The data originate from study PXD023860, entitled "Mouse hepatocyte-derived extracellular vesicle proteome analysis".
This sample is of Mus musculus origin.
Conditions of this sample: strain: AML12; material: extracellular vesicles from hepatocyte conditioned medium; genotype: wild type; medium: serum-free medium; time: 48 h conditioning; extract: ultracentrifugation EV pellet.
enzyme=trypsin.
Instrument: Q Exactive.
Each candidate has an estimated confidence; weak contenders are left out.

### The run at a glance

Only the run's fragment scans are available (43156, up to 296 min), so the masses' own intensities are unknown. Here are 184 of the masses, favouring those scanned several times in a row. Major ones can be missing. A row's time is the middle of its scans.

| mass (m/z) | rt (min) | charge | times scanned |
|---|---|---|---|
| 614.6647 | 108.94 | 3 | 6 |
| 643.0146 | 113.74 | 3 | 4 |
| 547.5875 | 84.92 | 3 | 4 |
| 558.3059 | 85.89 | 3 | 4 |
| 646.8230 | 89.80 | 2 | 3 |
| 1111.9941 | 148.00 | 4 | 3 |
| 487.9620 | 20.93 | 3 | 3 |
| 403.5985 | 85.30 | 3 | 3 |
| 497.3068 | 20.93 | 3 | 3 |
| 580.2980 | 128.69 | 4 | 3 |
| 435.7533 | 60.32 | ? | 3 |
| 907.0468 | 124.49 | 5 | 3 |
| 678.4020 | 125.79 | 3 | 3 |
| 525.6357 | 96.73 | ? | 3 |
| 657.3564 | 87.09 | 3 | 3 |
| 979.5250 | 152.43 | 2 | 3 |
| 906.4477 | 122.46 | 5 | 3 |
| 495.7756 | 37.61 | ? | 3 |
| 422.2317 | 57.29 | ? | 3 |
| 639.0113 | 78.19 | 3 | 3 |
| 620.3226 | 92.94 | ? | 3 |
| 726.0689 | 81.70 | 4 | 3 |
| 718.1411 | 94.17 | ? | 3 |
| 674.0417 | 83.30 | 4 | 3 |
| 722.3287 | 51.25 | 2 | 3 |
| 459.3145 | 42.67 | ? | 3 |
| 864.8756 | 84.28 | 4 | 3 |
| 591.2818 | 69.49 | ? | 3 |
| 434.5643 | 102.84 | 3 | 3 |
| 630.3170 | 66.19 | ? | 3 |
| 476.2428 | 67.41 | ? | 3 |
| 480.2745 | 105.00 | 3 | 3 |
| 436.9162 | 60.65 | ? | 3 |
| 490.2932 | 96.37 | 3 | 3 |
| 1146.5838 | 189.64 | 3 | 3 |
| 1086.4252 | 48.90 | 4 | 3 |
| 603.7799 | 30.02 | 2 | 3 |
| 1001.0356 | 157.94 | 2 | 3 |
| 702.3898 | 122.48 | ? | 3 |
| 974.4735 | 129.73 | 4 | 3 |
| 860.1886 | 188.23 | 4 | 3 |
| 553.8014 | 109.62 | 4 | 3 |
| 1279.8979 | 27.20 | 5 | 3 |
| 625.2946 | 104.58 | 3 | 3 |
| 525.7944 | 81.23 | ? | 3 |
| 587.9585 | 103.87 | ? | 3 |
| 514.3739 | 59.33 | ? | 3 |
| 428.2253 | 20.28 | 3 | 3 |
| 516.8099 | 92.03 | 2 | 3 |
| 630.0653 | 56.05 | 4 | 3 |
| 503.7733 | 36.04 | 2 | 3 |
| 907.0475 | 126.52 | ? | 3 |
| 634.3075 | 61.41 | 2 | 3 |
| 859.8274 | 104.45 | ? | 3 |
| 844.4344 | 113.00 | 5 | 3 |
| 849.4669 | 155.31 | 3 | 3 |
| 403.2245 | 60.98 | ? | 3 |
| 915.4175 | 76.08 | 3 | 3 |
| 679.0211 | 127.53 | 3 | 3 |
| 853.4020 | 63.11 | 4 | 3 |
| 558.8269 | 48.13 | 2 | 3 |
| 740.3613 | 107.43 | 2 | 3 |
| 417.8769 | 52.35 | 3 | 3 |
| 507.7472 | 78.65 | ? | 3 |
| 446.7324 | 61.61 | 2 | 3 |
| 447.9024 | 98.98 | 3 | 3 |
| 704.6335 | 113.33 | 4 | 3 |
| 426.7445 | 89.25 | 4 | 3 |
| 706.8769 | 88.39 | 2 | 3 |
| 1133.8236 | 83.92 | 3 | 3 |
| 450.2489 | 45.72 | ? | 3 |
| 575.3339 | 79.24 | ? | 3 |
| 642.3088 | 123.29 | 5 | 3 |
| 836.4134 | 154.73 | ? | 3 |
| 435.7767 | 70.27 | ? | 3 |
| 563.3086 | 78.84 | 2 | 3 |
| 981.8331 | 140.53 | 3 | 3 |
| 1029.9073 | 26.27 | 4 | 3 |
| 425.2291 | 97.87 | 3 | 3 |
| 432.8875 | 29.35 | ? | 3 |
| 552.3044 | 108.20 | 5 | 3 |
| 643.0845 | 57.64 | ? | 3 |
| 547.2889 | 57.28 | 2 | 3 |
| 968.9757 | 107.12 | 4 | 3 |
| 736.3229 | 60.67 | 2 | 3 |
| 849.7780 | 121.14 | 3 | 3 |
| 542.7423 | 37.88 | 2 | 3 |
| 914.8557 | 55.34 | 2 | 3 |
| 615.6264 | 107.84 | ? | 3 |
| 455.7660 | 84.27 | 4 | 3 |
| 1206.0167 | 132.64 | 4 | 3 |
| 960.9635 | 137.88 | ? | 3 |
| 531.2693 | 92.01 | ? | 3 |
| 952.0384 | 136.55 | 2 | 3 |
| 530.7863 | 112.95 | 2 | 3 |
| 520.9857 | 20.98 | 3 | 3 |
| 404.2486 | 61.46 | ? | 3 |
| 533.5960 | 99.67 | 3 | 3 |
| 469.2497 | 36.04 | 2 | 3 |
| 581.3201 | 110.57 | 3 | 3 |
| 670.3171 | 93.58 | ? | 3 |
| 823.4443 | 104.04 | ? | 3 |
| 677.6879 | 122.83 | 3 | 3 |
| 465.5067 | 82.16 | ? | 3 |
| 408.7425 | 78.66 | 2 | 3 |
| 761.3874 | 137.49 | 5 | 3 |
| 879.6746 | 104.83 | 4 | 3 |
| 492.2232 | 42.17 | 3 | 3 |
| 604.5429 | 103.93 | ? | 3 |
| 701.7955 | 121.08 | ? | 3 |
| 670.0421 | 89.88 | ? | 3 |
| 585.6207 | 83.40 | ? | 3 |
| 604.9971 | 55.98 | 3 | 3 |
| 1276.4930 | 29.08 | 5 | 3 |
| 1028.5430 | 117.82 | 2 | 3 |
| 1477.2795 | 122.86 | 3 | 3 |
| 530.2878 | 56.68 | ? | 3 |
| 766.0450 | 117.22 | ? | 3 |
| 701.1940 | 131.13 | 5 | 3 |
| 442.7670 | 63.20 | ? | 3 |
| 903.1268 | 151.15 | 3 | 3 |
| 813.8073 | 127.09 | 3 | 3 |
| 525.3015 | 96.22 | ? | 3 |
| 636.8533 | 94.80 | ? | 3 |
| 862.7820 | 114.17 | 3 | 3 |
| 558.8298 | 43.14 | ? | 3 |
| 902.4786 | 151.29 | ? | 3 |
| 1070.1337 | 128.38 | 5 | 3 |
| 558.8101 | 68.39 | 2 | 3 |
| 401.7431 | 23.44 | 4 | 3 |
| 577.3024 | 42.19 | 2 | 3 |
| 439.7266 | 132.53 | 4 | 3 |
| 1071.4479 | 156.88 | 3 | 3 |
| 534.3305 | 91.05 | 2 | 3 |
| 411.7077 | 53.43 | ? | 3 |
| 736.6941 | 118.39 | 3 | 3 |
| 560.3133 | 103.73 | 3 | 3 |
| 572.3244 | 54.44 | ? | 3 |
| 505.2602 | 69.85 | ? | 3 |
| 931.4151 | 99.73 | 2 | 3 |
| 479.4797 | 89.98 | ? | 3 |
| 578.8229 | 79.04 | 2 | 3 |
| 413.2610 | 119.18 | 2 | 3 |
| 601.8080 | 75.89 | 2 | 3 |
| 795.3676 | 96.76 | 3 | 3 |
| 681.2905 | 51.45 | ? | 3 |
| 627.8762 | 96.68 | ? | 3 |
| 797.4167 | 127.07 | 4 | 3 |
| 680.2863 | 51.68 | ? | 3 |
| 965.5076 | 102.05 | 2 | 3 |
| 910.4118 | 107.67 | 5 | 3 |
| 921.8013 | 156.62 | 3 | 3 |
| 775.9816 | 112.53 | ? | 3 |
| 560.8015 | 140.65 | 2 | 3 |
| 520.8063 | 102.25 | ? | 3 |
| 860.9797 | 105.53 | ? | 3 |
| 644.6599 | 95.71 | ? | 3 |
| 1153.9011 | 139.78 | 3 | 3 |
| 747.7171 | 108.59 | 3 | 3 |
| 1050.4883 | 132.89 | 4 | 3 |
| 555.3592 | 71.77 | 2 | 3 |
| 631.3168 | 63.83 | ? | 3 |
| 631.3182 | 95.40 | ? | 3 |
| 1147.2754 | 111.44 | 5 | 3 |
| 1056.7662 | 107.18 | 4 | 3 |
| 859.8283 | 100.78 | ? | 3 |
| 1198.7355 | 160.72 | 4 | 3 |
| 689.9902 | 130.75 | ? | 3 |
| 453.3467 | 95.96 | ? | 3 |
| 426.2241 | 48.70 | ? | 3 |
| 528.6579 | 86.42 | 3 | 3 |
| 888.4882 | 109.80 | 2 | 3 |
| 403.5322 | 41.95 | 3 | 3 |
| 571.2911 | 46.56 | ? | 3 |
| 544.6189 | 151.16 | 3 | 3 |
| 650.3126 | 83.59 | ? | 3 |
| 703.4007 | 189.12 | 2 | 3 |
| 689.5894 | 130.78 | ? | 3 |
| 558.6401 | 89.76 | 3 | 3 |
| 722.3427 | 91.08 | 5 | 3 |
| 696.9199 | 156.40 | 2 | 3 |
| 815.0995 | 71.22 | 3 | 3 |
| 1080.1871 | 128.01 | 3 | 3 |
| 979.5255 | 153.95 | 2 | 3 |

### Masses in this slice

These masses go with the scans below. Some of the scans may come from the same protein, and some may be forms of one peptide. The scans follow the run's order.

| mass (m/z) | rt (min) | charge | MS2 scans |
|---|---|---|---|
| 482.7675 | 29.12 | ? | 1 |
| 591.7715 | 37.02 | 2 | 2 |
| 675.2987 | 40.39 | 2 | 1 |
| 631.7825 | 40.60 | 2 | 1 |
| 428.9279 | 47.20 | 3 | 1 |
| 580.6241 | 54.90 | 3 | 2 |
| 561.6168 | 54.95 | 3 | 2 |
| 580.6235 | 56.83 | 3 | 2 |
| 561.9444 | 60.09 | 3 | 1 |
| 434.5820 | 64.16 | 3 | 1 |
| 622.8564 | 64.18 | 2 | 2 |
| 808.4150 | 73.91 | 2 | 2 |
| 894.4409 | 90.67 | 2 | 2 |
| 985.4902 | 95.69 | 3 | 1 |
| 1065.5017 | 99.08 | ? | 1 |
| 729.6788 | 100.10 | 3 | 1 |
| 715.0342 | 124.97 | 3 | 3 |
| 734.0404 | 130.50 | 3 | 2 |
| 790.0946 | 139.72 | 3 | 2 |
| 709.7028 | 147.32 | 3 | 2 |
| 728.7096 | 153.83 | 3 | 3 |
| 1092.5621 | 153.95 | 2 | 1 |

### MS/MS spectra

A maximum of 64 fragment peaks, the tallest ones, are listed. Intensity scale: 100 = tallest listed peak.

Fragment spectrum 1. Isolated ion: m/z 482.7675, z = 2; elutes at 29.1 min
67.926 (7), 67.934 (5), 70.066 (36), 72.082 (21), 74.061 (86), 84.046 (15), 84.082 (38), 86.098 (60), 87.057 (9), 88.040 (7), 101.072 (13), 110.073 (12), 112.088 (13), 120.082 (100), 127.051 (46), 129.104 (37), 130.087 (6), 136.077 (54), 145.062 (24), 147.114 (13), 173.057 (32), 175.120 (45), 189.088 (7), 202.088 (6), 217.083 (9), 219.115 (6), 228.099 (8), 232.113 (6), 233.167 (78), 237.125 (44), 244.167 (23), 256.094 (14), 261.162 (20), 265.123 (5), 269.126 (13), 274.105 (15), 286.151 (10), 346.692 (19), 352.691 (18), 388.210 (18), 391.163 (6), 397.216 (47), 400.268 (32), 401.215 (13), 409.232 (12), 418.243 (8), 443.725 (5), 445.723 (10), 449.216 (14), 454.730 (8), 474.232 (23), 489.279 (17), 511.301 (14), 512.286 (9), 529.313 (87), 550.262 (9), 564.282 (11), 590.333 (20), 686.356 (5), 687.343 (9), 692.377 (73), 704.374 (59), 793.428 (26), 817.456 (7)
Fragment assignments:
175.120  y1
418.243  y3
489.279  y4
590.333  y5
704.374  y6
352.691  y6²⁺
817.456  y7
409.232  y7²⁺
261.162  b2
401.215  y3-NH3
686.356  y6-H2O
687.343  y6-NH3
233.167  a2
74.061  immonium T
84.082  immonium K-NH3
86.098  immonium L/I
87.057  immonium N
88.040  immonium D
112.088  immonium R-NH3
120.082  immonium F
Best match: FLNTAKDR [99%]

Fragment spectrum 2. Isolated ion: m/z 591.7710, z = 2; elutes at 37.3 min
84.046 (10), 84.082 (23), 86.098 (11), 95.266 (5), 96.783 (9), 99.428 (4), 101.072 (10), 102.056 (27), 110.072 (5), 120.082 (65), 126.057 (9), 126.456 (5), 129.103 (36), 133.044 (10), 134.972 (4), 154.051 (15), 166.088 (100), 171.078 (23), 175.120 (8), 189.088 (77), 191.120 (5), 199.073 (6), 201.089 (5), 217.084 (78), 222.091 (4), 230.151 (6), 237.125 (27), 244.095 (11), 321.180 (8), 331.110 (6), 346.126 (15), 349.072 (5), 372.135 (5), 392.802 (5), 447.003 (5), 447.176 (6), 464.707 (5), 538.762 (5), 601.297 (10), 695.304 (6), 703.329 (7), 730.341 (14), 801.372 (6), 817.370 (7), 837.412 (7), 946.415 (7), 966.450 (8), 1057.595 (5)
Fragment assignments:
166.088  y1
237.125  y2
837.412  y7
966.450  y8
217.084  b2
346.126  b3
447.176  b4
703.329  b6
817.370  b7
946.415  b8
199.073  b2-H2O
464.707  b8-H2O²⁺
189.088  a2
201.089  int EA
230.151  int TK
244.095  int NE
84.046  immonium E-H2O
84.082  immonium K-NH3
101.072  immonium Q
102.056  immonium E
120.082  immonium F
Best match: SEETKQNEAF [99%]

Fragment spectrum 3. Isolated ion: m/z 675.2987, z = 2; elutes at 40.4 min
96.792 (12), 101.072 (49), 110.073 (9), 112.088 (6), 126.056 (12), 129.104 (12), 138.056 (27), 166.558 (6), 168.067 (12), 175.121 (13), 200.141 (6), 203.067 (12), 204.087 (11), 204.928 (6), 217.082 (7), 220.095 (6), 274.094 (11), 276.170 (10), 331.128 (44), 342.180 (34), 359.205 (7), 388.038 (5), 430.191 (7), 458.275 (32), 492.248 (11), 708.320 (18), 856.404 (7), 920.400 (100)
Fragment assignments:
175.121  y1
276.170  y2
492.248  y4
708.320  y6
920.400  y8
203.067  b2
331.128  b3
430.191  b4
217.082  int DT
101.072  immonium Q
112.088  immonium R-NH3
Best match: SDQVPDTDSETR [99%]

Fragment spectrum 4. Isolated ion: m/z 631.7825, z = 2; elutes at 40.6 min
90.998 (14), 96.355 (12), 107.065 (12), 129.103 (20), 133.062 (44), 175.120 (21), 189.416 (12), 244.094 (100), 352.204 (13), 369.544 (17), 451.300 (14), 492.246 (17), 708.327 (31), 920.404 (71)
Against scan 3, this peptide measures about 87.03 Da lighter. Shared peaks include that scan's y1, y4, y6 and y8. Shifted by that mass: scan 3's b3 to 244.094 (b2 here).
Fragment assignments:
175.120  y1
492.246  y4
708.327  y6
920.404  y8
244.094  b2
Best match: DQVPDTDSETR [99%]

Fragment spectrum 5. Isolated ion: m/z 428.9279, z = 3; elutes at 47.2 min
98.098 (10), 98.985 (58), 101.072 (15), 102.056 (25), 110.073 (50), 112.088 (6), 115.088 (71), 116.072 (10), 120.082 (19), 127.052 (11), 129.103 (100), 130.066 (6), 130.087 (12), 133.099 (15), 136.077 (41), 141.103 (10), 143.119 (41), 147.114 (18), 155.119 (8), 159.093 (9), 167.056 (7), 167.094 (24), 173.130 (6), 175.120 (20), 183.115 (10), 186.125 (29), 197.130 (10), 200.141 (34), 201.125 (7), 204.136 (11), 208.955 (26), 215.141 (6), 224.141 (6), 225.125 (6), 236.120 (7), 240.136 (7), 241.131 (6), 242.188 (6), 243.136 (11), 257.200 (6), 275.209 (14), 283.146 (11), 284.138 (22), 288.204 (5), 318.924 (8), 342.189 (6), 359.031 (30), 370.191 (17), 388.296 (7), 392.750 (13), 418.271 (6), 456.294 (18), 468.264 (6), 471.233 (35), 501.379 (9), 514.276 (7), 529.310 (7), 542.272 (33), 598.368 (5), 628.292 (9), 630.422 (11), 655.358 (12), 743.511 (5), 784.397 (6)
Fragment assignments:
147.114  y1
275.209  y2
388.296  y3
501.379  y4
630.422  y5
743.511  y6
342.189  b2
471.233  b3
236.120  b3²⁺
542.272  b4
655.358  b5
784.397  b6
129.103  y1-H2O
130.087  y1-NH3
257.200  y2-H2O
514.276  a4
101.072  immonium Q
102.056  immonium E
112.088  immonium R-NH3
Best match: [Carbamidomethyl]-RQEALELIKK [60%]

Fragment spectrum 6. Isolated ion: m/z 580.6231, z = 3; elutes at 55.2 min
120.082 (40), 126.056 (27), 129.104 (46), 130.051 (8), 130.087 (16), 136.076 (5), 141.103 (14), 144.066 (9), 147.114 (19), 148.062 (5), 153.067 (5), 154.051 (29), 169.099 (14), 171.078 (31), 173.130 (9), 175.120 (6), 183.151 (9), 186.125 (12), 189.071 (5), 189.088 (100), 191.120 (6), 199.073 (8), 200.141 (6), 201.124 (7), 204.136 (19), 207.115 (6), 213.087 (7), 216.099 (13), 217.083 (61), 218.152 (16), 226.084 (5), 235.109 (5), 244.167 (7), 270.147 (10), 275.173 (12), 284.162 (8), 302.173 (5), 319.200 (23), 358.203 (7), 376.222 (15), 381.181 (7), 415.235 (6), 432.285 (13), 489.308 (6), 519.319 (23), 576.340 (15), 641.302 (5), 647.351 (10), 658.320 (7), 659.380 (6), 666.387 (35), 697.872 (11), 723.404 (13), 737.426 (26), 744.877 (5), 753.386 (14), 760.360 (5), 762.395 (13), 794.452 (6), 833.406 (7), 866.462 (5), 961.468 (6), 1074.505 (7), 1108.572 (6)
Fragment assignments:
147.114  y1
218.152  y2
319.200  y3
432.285  y4
519.319  y5
666.387  y6
737.426  y7
866.462  y8
1108.572  y10
647.351  y11²⁺
697.872  y12²⁺
762.395  y13²⁺
217.083  b2
760.360  b6
129.104  y1-H2O
130.087  y1-NH3
200.141  y2-H2O
201.124  y2-NH3
302.173  y3-NH3
753.386  y13-H2O²⁺
199.073  b2-H2O
189.088  a2
207.115  int FS-CO
235.109  int FS
415.235  int TK[Carbamidomethyl]Q
120.082  immonium F
Best match: SEETK[Carbamidomethyl]QNEAFSLTAK [90%]

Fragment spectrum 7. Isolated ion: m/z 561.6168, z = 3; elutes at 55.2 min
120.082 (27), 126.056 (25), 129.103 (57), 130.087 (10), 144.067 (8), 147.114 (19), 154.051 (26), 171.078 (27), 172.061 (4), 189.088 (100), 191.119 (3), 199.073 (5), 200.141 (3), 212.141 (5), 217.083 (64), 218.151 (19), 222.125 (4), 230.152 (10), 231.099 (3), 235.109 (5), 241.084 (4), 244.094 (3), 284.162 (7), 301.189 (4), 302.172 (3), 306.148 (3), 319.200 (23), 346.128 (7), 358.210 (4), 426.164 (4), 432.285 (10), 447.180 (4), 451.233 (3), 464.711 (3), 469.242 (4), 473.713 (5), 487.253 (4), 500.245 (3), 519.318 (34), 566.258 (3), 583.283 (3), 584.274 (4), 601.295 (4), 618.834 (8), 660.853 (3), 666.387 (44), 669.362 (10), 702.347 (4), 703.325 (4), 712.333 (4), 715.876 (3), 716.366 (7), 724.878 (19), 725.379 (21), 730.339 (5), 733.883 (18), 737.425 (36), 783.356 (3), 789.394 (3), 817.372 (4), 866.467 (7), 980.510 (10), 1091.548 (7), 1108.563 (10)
Relative to scan 6, the neutral mass is about 57.02 Da lighter. The peaks in common include that scan's y2, y3, y4, y5, y6, y7, y8 and y10. Shifted by that mass, divided by the ion's charge: that scan's b6 to 703.325, y11²⁺ to 618.834, y12²⁺ to 669.362, y13²⁺ to 733.883.
Fragment assignments:
147.114  y1
218.151  y2
319.200  y3
432.285  y4
519.318  y5
666.387  y6
737.425  y7
866.467  y8
980.510  y9
1108.563  y10
618.834  y11²⁺
669.362  y12²⁺
733.883  y13²⁺
217.083  b2
346.128  b3
447.180  b4
703.325  b6
817.372  b7
473.713  b8²⁺
129.103  y1-H2O
130.087  y1-NH3
200.141  y2-H2O
301.189  y3-H2O
302.172  y3-NH3
1091.548  y10-NH3
660.853  y12-NH3²⁺
724.878  y13-H2O²⁺
789.394  y14-H2O²⁺
199.073  b2-H2O
464.711  b8-H2O²⁺
189.088  a2
212.141  int TK-H2O
230.152  int TK
231.099  int ET
235.109  int FS
244.094  int NE
306.148  int AFS
358.210  int TKQ
487.253  int ETKQ
120.082  immonium F
725.379  y13-H2O²⁺ iso1
Best match: SEETKQNEAFSLTAK [99%]

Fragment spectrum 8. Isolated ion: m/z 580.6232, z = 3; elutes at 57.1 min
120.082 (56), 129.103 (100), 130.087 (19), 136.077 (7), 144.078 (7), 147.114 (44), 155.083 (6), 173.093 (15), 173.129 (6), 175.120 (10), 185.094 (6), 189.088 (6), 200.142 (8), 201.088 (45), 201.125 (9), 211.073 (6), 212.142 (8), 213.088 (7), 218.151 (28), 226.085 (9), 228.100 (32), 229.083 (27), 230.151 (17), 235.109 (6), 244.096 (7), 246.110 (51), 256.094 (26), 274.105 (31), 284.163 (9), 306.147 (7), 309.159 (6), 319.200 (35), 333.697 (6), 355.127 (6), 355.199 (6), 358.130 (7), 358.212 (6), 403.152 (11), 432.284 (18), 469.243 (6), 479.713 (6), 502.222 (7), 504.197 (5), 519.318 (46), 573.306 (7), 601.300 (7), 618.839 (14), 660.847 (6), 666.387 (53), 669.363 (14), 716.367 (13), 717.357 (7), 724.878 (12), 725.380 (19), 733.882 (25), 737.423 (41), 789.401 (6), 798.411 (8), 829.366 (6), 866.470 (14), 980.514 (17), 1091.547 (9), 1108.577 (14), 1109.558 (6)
Same precursor as scan 6, but 2 min later. A modification may sit on another residue here, which would move the fragments between the two sites. Shared peaks include scan 6's y2, y3, y4, y5, y6, y7, y8 and y10.
Fragment assignments:
147.114  y1
218.151  y2
319.200  y3
432.284  y4
519.318  y5
666.387  y6
333.697  y6²⁺
737.423  y7
866.470  y8
980.514  y9
1108.577  y10
618.839  y11²⁺
669.363  y12²⁺
733.882  y13²⁺
798.411  y14²⁺
274.105  b2
403.152  b3
504.197  b4
502.222  b8²⁺
129.103  y1-H2O
130.087  y1-NH3
200.142  y2-H2O
201.125  y2-NH3
1091.547  y10-NH3
660.847  y12-NH3²⁺
724.878  y13-H2O²⁺
789.401  y14-H2O²⁺
256.094  b2-H2O
246.110  a2
155.083  int TA-H2O
173.093  int TA
201.088  int EA
212.142  int TK-H2O
226.085  int NE-H2O
230.151  int TK
235.109  int FS
244.096  int NE
306.147  int AFS
358.212  int TKQ
120.082  immonium F
725.380  y13-H2O²⁺ iso1
Best match: [Carbamidomethyl]-SEETKQNEAFSLTAK [85%]

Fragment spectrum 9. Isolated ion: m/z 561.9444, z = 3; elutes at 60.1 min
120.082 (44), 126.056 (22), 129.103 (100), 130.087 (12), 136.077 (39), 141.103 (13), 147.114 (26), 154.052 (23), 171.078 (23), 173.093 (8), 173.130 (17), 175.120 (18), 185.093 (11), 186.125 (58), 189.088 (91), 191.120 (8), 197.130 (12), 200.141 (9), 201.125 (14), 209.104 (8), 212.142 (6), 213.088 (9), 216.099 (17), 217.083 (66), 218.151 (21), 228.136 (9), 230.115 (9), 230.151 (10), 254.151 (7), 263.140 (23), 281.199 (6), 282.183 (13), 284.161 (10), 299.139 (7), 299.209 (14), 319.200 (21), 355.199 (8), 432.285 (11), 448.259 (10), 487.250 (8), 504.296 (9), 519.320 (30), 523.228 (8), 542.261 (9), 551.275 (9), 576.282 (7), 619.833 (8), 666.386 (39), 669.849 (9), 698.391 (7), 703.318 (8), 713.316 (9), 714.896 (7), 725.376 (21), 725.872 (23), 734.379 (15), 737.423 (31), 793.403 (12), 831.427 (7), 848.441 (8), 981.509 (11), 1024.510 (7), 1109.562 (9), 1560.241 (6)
Compared with scan 7, this peptide measures about 0.98 Da heavier. Shared peaks include that scan's b2, y1, y2, y3, y4, y5, y6 and y7. Shifted by that mass, divided by the ion's charge: that scan's y10 to 1109.562, y12²⁺ to 669.849, y13²⁺ to 734.379.
Fragment assignments:
147.114  y1
218.151  y2
319.200  y3
432.285  y4
519.320  y5
666.386  y6
737.423  y7
1109.562  y10
669.849  y12²⁺
734.379  y13²⁺
217.083  b2
129.103  y1-H2O
130.087  y1-NH3
200.141  y2-H2O
201.125  y2-NH3
725.376  y13-H2O²⁺
189.088  a2
173.093  int TA
212.142  int TK-H2O
230.151  int TK
120.082  immonium F
725.872  y13-H2O²⁺ iso1
Best match: SEETKQN[Deamidated]EAFSLTAK [95%]

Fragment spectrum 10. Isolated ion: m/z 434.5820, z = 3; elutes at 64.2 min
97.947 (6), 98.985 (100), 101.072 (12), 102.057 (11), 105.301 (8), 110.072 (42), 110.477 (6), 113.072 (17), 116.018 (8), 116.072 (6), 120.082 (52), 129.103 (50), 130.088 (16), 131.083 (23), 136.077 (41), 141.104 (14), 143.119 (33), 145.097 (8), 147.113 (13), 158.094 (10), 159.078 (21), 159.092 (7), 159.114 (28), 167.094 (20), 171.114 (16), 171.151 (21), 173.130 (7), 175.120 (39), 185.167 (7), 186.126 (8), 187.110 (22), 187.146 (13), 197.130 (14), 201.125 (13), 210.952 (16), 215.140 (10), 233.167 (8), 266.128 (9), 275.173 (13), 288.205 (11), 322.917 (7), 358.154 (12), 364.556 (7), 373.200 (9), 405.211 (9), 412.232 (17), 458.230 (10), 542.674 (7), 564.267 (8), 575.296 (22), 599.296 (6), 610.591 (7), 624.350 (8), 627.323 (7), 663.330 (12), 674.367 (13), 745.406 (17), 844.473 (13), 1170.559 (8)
Fragment assignments:
147.113  y1
412.232  y3
575.296  y4
674.367  y5
745.406  y6
373.200  y6²⁺
844.473  y7
159.078  b2
129.103  y1-H2O
130.088  y1-NH3
201.125  y2-NH3
131.083  a2
110.072  immonium H
136.077  immonium Y
Best match: GTLSVVAVYH[Carbamidomethyl]AK [60%]

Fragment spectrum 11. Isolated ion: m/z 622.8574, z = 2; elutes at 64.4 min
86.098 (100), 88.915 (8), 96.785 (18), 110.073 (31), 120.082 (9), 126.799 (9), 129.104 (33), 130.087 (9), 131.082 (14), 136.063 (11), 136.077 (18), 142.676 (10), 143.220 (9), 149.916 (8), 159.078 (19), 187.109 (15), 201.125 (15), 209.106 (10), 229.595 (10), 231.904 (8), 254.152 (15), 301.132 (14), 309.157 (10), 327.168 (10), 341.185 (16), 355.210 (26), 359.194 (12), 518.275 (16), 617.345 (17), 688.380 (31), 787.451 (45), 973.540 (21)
Fragment assignments:
355.210  y3
518.275  y4
617.345  y5
688.380  y6
787.451  y7
159.078  b2
359.194  b4
129.104  y1-H2O
130.087  y1-NH3
201.125  y2-NH3
254.152  b3-H2O
341.185  b4-H2O
131.082  a2
187.109  int SV
209.106  int HA
301.132  int YH
86.098  immonium L/I
110.073  immonium H
136.077  immonium Y
Best match: GTLSVVAVYHAK [99%]

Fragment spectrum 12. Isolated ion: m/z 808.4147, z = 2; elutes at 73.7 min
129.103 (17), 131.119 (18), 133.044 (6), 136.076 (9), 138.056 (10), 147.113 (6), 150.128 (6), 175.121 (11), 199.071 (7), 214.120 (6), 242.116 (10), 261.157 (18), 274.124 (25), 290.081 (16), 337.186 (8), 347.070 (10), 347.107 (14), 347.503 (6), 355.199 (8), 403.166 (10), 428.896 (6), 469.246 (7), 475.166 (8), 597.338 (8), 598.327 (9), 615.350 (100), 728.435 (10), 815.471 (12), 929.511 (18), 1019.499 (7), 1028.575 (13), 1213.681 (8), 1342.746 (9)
Fragment assignments:
147.113  y1
261.157  y2
615.350  y6
728.435  y7
815.471  y8
929.511  y9
1028.575  y10
274.124  b2
403.166  b3
129.103  y1-H2O
597.338  y6-H2O
598.327  y6-NH3
214.120  int VN
242.116  int PGS
290.081  int C[Carbamidomethyl]E
347.107  int C[Carbamidomethyl]EG
355.199  int SLPG
469.246  int PGSIN
475.166  int C[Carbamidomethyl]EGQ
133.044  immonium C(cam)
Best match: IC[Carbamidomethyl]EGQVNSLPGSINK [99%]

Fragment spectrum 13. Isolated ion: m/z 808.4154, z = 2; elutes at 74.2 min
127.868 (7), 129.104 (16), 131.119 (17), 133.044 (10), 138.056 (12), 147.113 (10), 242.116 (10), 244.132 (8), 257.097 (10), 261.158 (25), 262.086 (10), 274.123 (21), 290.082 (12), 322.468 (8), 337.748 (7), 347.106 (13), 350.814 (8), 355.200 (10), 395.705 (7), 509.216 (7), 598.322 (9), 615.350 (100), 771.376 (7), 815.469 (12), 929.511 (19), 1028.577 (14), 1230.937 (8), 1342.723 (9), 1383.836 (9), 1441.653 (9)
The same precursor as scan 12. Shared peaks include scan 12's b2, y1, y2, y6, y8, y9 and y10.
Fragment assignments:
147.113  y1
261.158  y2
615.350  y6
815.469  y8
929.511  y9
1028.577  y10
1342.723  y13
274.123  b2
129.104  y1-H2O
244.132  y2-NH3
598.322  y6-NH3
242.116  int PGS
262.086  int C[Carbamidomethyl]E-CO
290.082  int C[Carbamidomethyl]E
347.106  int C[Carbamidomethyl]EG
355.200  int SLPG
133.044  immonium C(cam)
Best match: IC[Carbamidomethyl]EGQVNSLPGSINK [99%]

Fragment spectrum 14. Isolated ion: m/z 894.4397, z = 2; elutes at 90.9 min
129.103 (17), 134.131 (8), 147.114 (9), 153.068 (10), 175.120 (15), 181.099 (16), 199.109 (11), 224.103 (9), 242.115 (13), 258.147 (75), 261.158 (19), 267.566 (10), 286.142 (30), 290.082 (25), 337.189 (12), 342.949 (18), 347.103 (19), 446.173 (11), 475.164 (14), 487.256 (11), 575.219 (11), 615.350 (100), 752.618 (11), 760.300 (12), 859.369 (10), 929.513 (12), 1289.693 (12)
Relative to scan 13, this peptide measures about 172.05 Da heavier. Recurring here: that scan's y1, y2, y6 and y9. Shifted by that mass: scan 13's b2 to 446.173 (b3 here).
Fragment assignments:
147.114  y1
261.158  y2
615.350  y6
929.513  y9
286.142  b2
446.173  b3
575.219  b4
760.300  b6
859.369  b7
129.103  y1-H2O
258.147  a2
224.103  int PGS-H2O
242.115  int PGS
290.082  int C[Carbamidomethyl]E
347.103  int C[Carbamidomethyl]EG
475.164  int C[Carbamidomethyl]EGQ
Best match: [Carbamidomethyl]-DIC[Carbamidomethyl]EGQVNSLPGSINK [70%]

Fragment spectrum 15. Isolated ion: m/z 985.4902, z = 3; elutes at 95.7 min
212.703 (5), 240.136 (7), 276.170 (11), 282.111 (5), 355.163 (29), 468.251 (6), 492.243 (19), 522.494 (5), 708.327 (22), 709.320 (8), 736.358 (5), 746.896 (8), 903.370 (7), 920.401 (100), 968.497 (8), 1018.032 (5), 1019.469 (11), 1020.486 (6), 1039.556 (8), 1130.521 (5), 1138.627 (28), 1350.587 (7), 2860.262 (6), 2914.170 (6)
Fragment assignments:
276.170  y2
492.243  y4
708.327  y6
920.401  y8
1019.469  y9
1039.556  b10
1138.627  b11
746.896  b15²⁺
968.497  b19²⁺
1018.032  b20²⁺
903.370  y8-NH3
240.136  int PAA
355.163  int PAAD
468.251  int PAADL
Best match: LGQGGVQK[Carbamidomethyl]VDVPAADLSDQVPDTDSETR [15%]; or [Carbamidomethyl]-LGQGGVQKVDVPAADLSDQVPDTDSETR [15%]
The site of the modification is ambiguous.

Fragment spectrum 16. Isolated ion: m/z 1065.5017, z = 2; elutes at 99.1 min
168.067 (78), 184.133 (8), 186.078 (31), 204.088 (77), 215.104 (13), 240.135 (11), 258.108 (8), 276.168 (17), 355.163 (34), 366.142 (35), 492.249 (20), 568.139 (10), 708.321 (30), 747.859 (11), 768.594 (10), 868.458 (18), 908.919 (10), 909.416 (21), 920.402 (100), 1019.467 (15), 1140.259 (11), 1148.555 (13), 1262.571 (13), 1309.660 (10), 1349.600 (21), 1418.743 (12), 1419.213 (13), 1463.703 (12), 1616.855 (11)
Compared with scan 3, the neutral mass is about 780.41 Da heavier. Recurring here: scan 3's y2, y4, y6 and y8.
Fragment assignments:
276.168  y2
492.249  y4
708.321  y6
920.402  y8
1019.467  y9
1262.571  y11
1349.600  y12
908.919  y17²⁺
215.104  b2
868.458  b9
240.135  int PAA
258.108  int AAD
355.163  int PAAD
909.416  y17²⁺ iso1
Best match: VDVPAADLSDQVPDTDSETR [90%]

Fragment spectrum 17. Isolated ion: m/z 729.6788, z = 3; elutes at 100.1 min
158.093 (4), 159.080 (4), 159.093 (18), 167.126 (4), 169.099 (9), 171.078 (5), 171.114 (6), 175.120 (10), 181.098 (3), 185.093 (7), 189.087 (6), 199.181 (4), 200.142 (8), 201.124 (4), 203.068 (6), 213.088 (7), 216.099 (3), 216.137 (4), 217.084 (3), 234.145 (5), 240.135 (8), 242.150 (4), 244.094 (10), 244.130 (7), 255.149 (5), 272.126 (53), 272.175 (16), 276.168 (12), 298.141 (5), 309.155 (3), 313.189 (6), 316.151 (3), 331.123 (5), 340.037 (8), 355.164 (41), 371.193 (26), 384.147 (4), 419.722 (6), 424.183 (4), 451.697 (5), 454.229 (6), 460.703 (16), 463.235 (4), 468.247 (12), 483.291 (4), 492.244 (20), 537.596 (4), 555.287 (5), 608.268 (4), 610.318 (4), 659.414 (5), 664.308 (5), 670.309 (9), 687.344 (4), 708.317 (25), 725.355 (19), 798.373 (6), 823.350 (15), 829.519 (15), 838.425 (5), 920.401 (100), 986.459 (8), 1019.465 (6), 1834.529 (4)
Compared with scan 16, this peptide measures about 57.03 Da heavier. The peaks in common include that scan's y2, y4, y6, y8 and y9. Moved by the same mass: scan 16's b2 to 272.126.
Fragment assignments:
175.120  y1
276.168  y2
492.244  y4
708.317  y6
823.350  y7
920.401  y8
460.703  y8²⁺
1019.465  y9
272.126  b2
371.193  b3
468.247  b4
610.318  b6
725.355  b7
838.425  b8
158.093  y1-NH3
451.697  y8-H2O²⁺
244.130  a2
169.099  int PA
185.093  int PD-CO
189.087  int DT-CO
201.124  int LS
203.068  int SD
213.088  int PD
216.099  int DQ-CO
217.084  int DT
240.135  int PAA
244.094  int DQ
298.141  int DLS-H2O
316.151  int DLS
355.164  int PAAD
Best match: [Carbamidomethyl]-VDVPAADLSDQVPDTDSETR [70%]

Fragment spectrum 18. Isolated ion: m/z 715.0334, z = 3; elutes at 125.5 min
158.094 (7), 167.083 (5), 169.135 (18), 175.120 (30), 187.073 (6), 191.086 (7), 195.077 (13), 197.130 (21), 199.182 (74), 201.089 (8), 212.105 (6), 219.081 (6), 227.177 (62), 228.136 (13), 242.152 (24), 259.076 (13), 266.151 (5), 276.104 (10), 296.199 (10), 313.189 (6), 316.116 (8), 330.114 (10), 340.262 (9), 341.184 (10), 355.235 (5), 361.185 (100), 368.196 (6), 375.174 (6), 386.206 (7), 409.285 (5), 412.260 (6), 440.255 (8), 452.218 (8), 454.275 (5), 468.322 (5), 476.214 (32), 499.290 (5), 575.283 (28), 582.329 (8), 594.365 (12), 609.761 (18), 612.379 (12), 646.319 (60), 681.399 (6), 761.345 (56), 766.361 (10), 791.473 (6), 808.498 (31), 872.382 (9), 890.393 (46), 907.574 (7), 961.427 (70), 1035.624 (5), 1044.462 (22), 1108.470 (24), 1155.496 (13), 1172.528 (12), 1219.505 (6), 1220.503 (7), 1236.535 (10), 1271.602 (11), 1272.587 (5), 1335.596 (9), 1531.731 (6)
Fragment assignments:
175.120  y1
361.185  y3
476.214  y4
575.283  y5
646.319  y6
761.345  y7
890.393  y8
961.427  y9
1108.470  y10
1236.535  y11
1335.596  y12
1531.731  y14
766.361  y14²⁺
227.177  b2
340.262  b3
468.322  b4
612.379  b6
808.498  b8
907.574  b9
1035.624  b10
158.094  y1-NH3
872.382  y8-H2O
1044.462  y10-CH4SO
1172.528  y11-CH4SO
1219.505  y11-NH3
609.761  y11-H2O²⁺
1271.602  y12-CH4SO
594.365  b6-H2O
791.473  b8-NH3
199.182  a2
169.135  int PV-CO
187.073  int DA
191.086  int M[Oxidation]A-CO
197.130  int PV
201.089  int AE
219.081  int M[Oxidation]A
228.136  int VQ
242.152  int LQ
276.104  int QM[Oxidation]
296.199  int PVV
316.116  int AED
341.184  int GSPV
355.235  int ILQ
375.174  int VQM[Oxidation]
386.206  int LQGS
412.260  int ILQG
1220.503  y11-NH3 iso1
Best match: IILQGSPVVQM[Oxidation]AEDAVDGER [99%]

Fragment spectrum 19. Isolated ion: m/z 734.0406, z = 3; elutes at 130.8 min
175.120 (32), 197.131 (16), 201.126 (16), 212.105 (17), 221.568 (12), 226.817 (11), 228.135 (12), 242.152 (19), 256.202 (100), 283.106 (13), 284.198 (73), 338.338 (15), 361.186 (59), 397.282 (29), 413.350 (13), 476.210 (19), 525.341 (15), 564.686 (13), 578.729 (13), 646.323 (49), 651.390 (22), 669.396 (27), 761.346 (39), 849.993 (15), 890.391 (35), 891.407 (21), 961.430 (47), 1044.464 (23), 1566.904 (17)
Compared with scan 18, this peptide measures about 57.02 Da heavier. The peaks in common include that scan's y1, y3, y4, y6, y7, y8 and y9. Shifted by that mass: that scan's b2 to 284.198, b3 to 397.282, b4 to 525.341, b6 to 669.396.
Fragment assignments:
175.120  y1
361.186  y3
476.210  y4
646.323  y6
761.346  y7
890.391  y8
961.430  y9
284.198  b2
397.282  b3
525.341  b4
669.396  b6
1044.464  y10-CH4SO
651.390  b6-H2O
256.202  a2
197.131  int PV
228.135  int VQ
242.152  int LQ
Best match: [Carbamidomethyl]-IILQGSPVVQM[Oxidation]AEDAVDGER [60%]; or [Carbamidomethyl]-IILQGSP[Oxidation]VVQMAEDAVDGER [10%]
The site of the modification is ambiguous.

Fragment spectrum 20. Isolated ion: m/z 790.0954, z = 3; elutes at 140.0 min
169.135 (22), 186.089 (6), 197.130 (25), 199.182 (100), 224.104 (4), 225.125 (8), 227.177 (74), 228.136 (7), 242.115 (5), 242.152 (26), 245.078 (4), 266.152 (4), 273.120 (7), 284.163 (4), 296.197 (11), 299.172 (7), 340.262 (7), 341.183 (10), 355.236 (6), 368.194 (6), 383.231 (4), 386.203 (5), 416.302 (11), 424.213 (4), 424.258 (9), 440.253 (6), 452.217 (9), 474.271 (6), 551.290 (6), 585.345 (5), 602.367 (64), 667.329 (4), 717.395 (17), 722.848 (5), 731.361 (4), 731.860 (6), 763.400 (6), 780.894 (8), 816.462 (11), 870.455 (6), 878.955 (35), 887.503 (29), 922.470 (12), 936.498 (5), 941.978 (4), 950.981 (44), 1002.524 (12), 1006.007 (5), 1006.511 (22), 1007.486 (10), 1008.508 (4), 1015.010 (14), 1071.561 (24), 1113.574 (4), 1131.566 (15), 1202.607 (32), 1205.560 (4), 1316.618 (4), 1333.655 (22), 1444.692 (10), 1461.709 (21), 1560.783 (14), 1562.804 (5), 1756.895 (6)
Relative to scan 18, this peptide measures about 225.19 Da heavier. The peaks in common include that scan's b2 and b3. Shifted by that mass, divided by the ion's charge: that scan's y10 to 1333.655 (y12 here), y11 to 1461.709 (y13 here), y12 to 1560.783 (y14 here), y14 to 1756.895 (y16 here), y14²⁺ to 878.955 (y16²⁺ here).
Fragment assignments:
416.302  y3
602.367  y5
717.395  y6
816.462  y7
887.503  y8
1002.524  y9
1131.566  y10
1202.607  y11
1333.655  y12
667.329  y12²⁺
1461.709  y13
731.361  y13²⁺
1560.783  y14
780.894  y14²⁺
1756.895  y16
878.955  y16²⁺
922.470  y17²⁺
950.981  y18²⁺
1015.010  y19²⁺
1071.561  y20²⁺
227.177  b2
340.262  b3
585.345  y5-NH3
1113.574  y10-H2O
1316.618  y12-NH3
1444.692  y13-NH3
722.848  y13-NH3²⁺
941.978  y18-H2O²⁺
1006.007  y19-H2O²⁺
199.182  a2
169.135  int PV-CO
186.089  int QG
197.130  int PV
224.104  int GSP-H2O
228.136  int VQ
242.115  int GSP
242.152  int LQ
245.078  int ED
266.152  int SPV-H2O
273.120  int QGS
284.163  int SPV
296.197  int PVV
299.172  int LQG
341.183  int GSPV
355.236  int ILQ
383.231  int SPVV
386.203  int LQGS
424.258  int PVVQ
731.860  y13²⁺ iso1
Best match: IILQGSPVVQMAEDAVDGERLK [99%]

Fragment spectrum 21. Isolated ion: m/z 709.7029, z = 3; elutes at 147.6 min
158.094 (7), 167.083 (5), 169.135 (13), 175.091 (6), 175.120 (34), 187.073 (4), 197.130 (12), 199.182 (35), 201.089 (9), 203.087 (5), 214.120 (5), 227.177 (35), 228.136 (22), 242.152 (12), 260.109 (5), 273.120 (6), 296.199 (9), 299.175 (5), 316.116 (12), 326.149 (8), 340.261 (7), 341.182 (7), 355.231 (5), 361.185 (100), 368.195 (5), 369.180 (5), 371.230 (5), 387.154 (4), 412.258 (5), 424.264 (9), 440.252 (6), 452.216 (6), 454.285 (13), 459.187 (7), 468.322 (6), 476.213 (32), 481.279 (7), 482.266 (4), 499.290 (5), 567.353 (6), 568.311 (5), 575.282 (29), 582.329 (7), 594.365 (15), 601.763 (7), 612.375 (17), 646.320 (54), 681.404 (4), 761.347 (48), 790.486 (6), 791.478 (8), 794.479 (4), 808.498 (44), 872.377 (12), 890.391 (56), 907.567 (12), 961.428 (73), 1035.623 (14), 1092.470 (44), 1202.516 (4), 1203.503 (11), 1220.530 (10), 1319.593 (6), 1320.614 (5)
Compared with scan 18, this peptide measures about 15.99 Da lighter. Recurring here: scan 18's y1, y3, y4, y5, y6, y7, y8 and y9. Shifted by that mass: scan 18's y10 to 1092.470, y11 to 1220.530, y12 to 1319.593.
Fragment assignments:
175.120  y1
361.185  y3
476.213  y4
575.282  y5
646.320  y6
761.347  y7
890.391  y8
961.428  y9
1092.470  y10
1220.530  y11
1319.593  y12
227.177  b2
340.261  b3
468.322  b4
612.375  b6
808.498  b8
907.567  b9
1035.623  b10
158.094  y1-NH3
459.187  y4-NH3
872.377  y8-H2O
1202.516  y11-H2O
1203.503  y11-NH3
601.763  y11-H2O²⁺
594.365  b6-H2O
790.486  b8-H2O
791.478  b8-NH3
199.182  a2
169.135  int PV-CO
175.091  int MA-CO
187.073  int DA
197.130  int PV
201.089  int AE
203.087  int MA
228.136  int VQ
242.152  int LQ
260.109  int QM
273.120  int QGS
296.199  int PVV
299.175  int LQG
316.116  int AED
341.182  int GSPV
387.154  int AEDA
412.258  int ILQG
Best match: IILQGSPVVQMAEDAVDGER [99%]

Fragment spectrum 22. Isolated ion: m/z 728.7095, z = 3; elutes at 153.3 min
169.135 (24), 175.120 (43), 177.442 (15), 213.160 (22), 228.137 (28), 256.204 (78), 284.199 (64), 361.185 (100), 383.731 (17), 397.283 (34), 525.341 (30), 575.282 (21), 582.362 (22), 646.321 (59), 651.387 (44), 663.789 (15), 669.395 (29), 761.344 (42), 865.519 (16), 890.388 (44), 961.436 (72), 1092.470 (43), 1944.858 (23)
Relative to scan 21, this peptide measures about 57.02 Da heavier. Shared peaks include that scan's y1, y3, y5, y6, y7, y8, y9 and y10. Moved by the same mass: that scan's b2 to 284.199, b3 to 397.283, b4 to 525.341, b6 to 669.395, b8 to 865.519.
Fragment assignments:
175.120  y1
361.185  y3
575.282  y5
646.321  y6
761.344  y7
890.388  y8
961.436  y9
1092.470  y10
284.199  b2
397.283  b3
525.341  b4
582.362  b5
669.395  b6
865.519  b8
651.387  b6-H2O
256.204  a2
228.137  int VQ
Best match: [Carbamidomethyl]-IILQGSPVVQMAEDAVDGER [70%]

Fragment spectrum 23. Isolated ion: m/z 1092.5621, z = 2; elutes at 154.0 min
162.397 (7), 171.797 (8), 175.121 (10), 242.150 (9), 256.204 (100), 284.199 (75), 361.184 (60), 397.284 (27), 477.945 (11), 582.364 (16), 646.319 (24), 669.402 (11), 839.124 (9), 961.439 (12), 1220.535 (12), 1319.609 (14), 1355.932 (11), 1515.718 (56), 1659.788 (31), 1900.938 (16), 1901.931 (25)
Compared with scan 21, this peptide measures about 57.02 Da heavier. Recurring here: scan 21's y1, y3, y6, y9, y11 and y12. Shifted by that mass: that scan's b2 to 284.199, b3 to 397.284, b6 to 669.402.
Fragment assignments:
175.121  y1
361.184  y3
646.319  y6
961.439  y9
1220.535  y11
1319.609  y12
1515.718  y14
1659.788  y16
1900.938  y18
284.199  b2
397.284  b3
582.364  b5
669.402  b6
256.204  a2
242.150  int LQ
1901.931  y18 iso1
Best match: [Carbamidomethyl]-IILQGSPVVQMAEDAVDGER [70%]

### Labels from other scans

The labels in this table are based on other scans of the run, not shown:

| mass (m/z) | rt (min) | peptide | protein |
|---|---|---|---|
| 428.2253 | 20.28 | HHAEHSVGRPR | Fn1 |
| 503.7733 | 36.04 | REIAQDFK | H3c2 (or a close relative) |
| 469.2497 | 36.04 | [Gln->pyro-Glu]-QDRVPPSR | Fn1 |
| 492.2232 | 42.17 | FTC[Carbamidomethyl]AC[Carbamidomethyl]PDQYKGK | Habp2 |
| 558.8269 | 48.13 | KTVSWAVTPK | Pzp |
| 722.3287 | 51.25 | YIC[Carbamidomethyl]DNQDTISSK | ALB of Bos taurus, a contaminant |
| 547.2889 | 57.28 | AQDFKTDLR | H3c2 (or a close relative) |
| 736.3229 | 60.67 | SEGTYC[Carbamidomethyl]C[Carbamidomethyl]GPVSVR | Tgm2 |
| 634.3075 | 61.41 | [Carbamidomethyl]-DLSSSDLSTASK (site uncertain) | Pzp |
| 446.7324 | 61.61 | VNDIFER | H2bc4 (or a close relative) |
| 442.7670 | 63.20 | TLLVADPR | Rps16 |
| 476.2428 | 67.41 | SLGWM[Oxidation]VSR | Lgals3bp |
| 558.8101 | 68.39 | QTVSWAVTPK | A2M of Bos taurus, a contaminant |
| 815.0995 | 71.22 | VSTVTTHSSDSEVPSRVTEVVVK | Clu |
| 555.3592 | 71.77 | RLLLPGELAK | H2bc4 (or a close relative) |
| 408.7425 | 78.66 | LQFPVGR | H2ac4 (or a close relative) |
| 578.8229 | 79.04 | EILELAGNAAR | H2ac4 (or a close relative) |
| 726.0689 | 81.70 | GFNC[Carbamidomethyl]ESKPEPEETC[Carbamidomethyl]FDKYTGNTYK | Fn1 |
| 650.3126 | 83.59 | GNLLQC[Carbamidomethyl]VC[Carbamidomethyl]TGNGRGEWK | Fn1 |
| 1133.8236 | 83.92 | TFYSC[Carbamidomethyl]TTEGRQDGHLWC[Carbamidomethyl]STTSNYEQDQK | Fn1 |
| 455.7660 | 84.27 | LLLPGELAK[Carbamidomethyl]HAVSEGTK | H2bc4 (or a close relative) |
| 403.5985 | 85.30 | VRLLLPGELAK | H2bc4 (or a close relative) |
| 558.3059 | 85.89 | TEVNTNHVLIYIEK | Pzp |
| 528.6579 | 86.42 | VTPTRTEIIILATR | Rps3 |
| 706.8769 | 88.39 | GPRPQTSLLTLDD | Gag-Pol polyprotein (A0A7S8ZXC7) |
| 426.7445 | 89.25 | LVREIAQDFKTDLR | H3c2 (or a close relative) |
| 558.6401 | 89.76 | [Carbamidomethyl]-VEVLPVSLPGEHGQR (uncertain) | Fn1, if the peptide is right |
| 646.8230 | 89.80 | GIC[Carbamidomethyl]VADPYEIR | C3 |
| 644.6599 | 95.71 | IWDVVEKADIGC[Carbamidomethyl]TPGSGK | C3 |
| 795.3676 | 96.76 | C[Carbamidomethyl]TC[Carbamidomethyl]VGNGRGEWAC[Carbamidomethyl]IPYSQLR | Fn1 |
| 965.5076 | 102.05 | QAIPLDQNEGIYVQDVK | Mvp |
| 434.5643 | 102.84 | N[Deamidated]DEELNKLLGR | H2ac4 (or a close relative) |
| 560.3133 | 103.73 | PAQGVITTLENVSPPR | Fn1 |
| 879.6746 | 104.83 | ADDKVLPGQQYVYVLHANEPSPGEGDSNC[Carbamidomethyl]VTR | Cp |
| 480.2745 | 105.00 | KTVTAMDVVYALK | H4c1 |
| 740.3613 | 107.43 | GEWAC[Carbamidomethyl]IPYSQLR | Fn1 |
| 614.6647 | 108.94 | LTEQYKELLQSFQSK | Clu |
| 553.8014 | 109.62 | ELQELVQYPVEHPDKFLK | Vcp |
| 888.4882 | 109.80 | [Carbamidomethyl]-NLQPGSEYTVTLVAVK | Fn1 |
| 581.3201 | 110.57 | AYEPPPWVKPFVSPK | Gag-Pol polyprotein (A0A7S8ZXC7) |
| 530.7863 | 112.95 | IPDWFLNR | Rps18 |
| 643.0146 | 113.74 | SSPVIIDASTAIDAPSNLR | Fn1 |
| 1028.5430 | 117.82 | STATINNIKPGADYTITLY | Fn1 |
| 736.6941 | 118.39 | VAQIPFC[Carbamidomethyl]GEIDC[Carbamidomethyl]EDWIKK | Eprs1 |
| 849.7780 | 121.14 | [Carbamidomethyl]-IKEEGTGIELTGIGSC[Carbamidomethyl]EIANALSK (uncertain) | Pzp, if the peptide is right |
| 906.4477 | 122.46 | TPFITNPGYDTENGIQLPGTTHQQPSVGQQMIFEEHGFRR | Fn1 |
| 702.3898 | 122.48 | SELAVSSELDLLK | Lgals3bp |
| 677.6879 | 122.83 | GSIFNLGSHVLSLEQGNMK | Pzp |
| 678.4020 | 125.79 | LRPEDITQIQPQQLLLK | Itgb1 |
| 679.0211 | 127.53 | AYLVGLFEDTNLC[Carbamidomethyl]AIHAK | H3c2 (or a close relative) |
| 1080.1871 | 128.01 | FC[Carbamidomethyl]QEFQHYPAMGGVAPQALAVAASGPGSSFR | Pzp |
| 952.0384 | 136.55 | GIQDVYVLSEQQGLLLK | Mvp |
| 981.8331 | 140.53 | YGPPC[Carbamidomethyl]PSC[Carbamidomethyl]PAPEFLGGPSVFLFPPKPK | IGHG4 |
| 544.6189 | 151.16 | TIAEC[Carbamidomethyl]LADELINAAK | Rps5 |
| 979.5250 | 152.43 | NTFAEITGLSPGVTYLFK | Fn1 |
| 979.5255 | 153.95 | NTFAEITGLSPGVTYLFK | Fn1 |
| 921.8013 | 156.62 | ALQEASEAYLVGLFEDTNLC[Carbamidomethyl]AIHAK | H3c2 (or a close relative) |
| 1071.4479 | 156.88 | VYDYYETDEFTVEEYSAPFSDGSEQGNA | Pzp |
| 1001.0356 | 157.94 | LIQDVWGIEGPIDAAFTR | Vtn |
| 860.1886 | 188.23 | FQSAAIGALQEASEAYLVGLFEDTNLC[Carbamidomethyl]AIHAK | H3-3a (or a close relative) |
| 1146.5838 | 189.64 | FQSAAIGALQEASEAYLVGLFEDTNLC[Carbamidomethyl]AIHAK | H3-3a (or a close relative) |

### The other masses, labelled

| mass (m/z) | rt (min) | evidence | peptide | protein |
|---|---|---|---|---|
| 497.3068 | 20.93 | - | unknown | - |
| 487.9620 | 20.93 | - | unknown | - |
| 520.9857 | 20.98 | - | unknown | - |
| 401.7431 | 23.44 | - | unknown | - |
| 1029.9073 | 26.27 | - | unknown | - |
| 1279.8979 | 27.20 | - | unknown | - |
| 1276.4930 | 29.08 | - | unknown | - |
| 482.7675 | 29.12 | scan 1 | FLNTAKDR | C3 |
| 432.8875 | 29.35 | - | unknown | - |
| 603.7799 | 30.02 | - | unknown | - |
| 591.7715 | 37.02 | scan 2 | SEETKQNEAF | C3 |
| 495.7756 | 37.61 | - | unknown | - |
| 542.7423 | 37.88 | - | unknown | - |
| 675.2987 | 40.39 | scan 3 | SDQVPDTDSETR | C3 |
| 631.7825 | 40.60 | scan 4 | DQVPDTDSETR | C3 |
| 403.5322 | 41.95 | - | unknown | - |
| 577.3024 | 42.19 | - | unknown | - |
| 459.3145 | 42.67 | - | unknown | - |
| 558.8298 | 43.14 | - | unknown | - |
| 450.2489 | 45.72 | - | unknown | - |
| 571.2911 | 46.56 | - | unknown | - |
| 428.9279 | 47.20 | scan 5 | [Carbamidomethyl]-RQEALELIKK (uncertain) | C3, if the peptide is right |
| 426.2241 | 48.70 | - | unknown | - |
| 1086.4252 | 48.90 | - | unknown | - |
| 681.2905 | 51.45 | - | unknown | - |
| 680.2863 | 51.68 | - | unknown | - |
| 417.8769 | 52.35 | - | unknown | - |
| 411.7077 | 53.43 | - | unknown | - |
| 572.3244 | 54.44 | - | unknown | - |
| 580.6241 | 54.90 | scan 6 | SEETK[Carbamidomethyl]QNEAFSLTAK | C3 |
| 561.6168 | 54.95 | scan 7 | SEETKQNEAFSLTAK | C3 |
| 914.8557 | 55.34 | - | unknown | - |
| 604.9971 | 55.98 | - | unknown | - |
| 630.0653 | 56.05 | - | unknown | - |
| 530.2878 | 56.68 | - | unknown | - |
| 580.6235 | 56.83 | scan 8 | [Carbamidomethyl]-SEETKQNEAFSLTAK | C3 |
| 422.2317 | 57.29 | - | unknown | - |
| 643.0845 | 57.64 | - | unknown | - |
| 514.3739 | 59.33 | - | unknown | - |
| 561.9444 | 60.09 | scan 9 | SEETKQN[Deamidated]EAFSLTAK | C3 |
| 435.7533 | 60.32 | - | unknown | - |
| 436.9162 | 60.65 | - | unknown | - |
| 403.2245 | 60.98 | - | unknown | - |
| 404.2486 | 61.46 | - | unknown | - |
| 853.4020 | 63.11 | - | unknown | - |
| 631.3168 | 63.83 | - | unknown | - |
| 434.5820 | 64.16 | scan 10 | GTLSVVAVYH[Carbamidomethyl]AK (uncertain) | C3, if the peptide is right |
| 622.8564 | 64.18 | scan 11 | GTLSVVAVYHAK | C3 |
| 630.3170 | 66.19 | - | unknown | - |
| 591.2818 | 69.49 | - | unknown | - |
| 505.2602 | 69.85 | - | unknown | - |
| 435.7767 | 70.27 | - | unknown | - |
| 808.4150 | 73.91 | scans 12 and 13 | IC[Carbamidomethyl]EGQVNSLPGSINK | C3 |
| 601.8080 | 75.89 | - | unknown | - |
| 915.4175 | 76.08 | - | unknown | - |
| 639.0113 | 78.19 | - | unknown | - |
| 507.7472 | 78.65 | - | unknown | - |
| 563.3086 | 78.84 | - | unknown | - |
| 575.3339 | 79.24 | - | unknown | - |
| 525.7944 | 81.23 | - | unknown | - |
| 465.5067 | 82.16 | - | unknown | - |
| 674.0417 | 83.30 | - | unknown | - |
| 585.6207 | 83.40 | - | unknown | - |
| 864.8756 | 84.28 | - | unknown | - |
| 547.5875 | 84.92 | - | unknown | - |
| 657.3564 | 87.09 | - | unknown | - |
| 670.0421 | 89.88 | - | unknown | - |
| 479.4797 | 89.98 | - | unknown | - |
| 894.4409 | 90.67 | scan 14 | [Carbamidomethyl]-DIC[Carbamidomethyl]EGQVNSLPGSINK (uncertain) | C3, if the peptide is right |
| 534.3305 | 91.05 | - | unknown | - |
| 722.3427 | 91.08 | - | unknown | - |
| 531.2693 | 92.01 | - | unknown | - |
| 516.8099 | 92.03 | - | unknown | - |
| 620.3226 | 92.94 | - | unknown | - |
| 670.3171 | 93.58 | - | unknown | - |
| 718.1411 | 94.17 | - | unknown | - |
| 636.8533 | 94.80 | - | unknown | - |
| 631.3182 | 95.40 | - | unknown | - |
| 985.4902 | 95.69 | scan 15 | LGQGGVQK[Carbamidomethyl]VDVPAADLSDQVPDTDSETR (only a guess) | C3, if the peptide is right |
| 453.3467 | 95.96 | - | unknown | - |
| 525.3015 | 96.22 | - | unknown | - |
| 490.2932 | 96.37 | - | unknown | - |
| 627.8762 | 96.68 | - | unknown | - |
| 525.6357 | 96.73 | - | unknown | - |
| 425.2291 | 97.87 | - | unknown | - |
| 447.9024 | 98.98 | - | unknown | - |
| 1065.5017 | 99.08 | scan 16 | VDVPAADLSDQVPDTDSETR | C3 |
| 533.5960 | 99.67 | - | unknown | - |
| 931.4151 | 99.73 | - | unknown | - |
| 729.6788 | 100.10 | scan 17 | [Carbamidomethyl]-VDVPAADLSDQVPDTDSETR (uncertain) | C3, if the peptide is right |
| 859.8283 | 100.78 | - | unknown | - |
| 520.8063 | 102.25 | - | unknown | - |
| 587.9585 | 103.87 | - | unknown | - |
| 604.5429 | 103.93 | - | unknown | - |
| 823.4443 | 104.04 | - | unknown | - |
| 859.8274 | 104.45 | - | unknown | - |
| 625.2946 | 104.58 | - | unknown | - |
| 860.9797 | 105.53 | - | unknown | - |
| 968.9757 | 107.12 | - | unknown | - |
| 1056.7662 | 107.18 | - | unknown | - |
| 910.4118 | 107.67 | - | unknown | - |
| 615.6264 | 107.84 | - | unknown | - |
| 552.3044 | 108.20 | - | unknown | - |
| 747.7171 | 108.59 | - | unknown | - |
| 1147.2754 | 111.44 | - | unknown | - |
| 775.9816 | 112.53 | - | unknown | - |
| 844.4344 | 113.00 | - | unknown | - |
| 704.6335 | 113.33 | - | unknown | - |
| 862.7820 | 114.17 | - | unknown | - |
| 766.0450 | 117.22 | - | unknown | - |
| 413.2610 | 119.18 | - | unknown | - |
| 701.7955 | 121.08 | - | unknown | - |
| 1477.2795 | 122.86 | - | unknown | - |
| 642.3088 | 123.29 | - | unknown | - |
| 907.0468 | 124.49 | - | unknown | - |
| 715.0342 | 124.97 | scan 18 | IILQGSPVVQM[Oxidation]AEDAVDGER | C3 |
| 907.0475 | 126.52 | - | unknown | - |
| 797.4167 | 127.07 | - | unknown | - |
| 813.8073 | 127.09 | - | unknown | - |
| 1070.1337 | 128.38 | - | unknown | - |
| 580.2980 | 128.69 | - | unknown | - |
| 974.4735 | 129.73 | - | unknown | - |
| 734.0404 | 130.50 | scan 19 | [Carbamidomethyl]-IILQGSPVVQM[Oxidation]AEDAVDGER (uncertain) | C3, if the peptide is right |
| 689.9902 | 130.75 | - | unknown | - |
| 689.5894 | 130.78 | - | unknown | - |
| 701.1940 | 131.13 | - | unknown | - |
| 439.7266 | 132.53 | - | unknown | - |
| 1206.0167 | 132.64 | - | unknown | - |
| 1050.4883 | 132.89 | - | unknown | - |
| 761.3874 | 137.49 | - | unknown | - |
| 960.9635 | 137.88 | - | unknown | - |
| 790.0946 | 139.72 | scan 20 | IILQGSPVVQMAEDAVDGERLK | C3 |
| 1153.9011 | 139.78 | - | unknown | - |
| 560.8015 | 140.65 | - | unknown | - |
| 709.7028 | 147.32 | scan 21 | IILQGSPVVQMAEDAVDGER | C3 |
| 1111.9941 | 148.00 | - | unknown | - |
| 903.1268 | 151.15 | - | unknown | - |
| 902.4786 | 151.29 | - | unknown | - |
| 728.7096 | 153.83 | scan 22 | [Carbamidomethyl]-IILQGSPVVQMAEDAVDGER (uncertain) | C3, if the peptide is right |
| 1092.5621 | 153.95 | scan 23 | [Carbamidomethyl]-IILQGSPVVQMAEDAVDGER (uncertain) | C3, if the peptide is right |
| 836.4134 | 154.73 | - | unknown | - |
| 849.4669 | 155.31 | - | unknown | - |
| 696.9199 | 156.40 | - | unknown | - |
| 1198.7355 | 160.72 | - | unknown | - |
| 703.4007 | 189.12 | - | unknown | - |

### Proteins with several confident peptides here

- Scans 1, 2, 3, 4, 6, 7, 8, 9, 11, 12, 13, 16, 18, 20 and 21: 10 peptides of Complement C3 (C3, P01027). These scans cover residues 960-1001, 1157-1171, 1210-1217, 1321-1335 and 1340-1351 of its 1663 residues. Scans 5, 10, 14, 15, 17, 19, 22 and 23 may belong here too.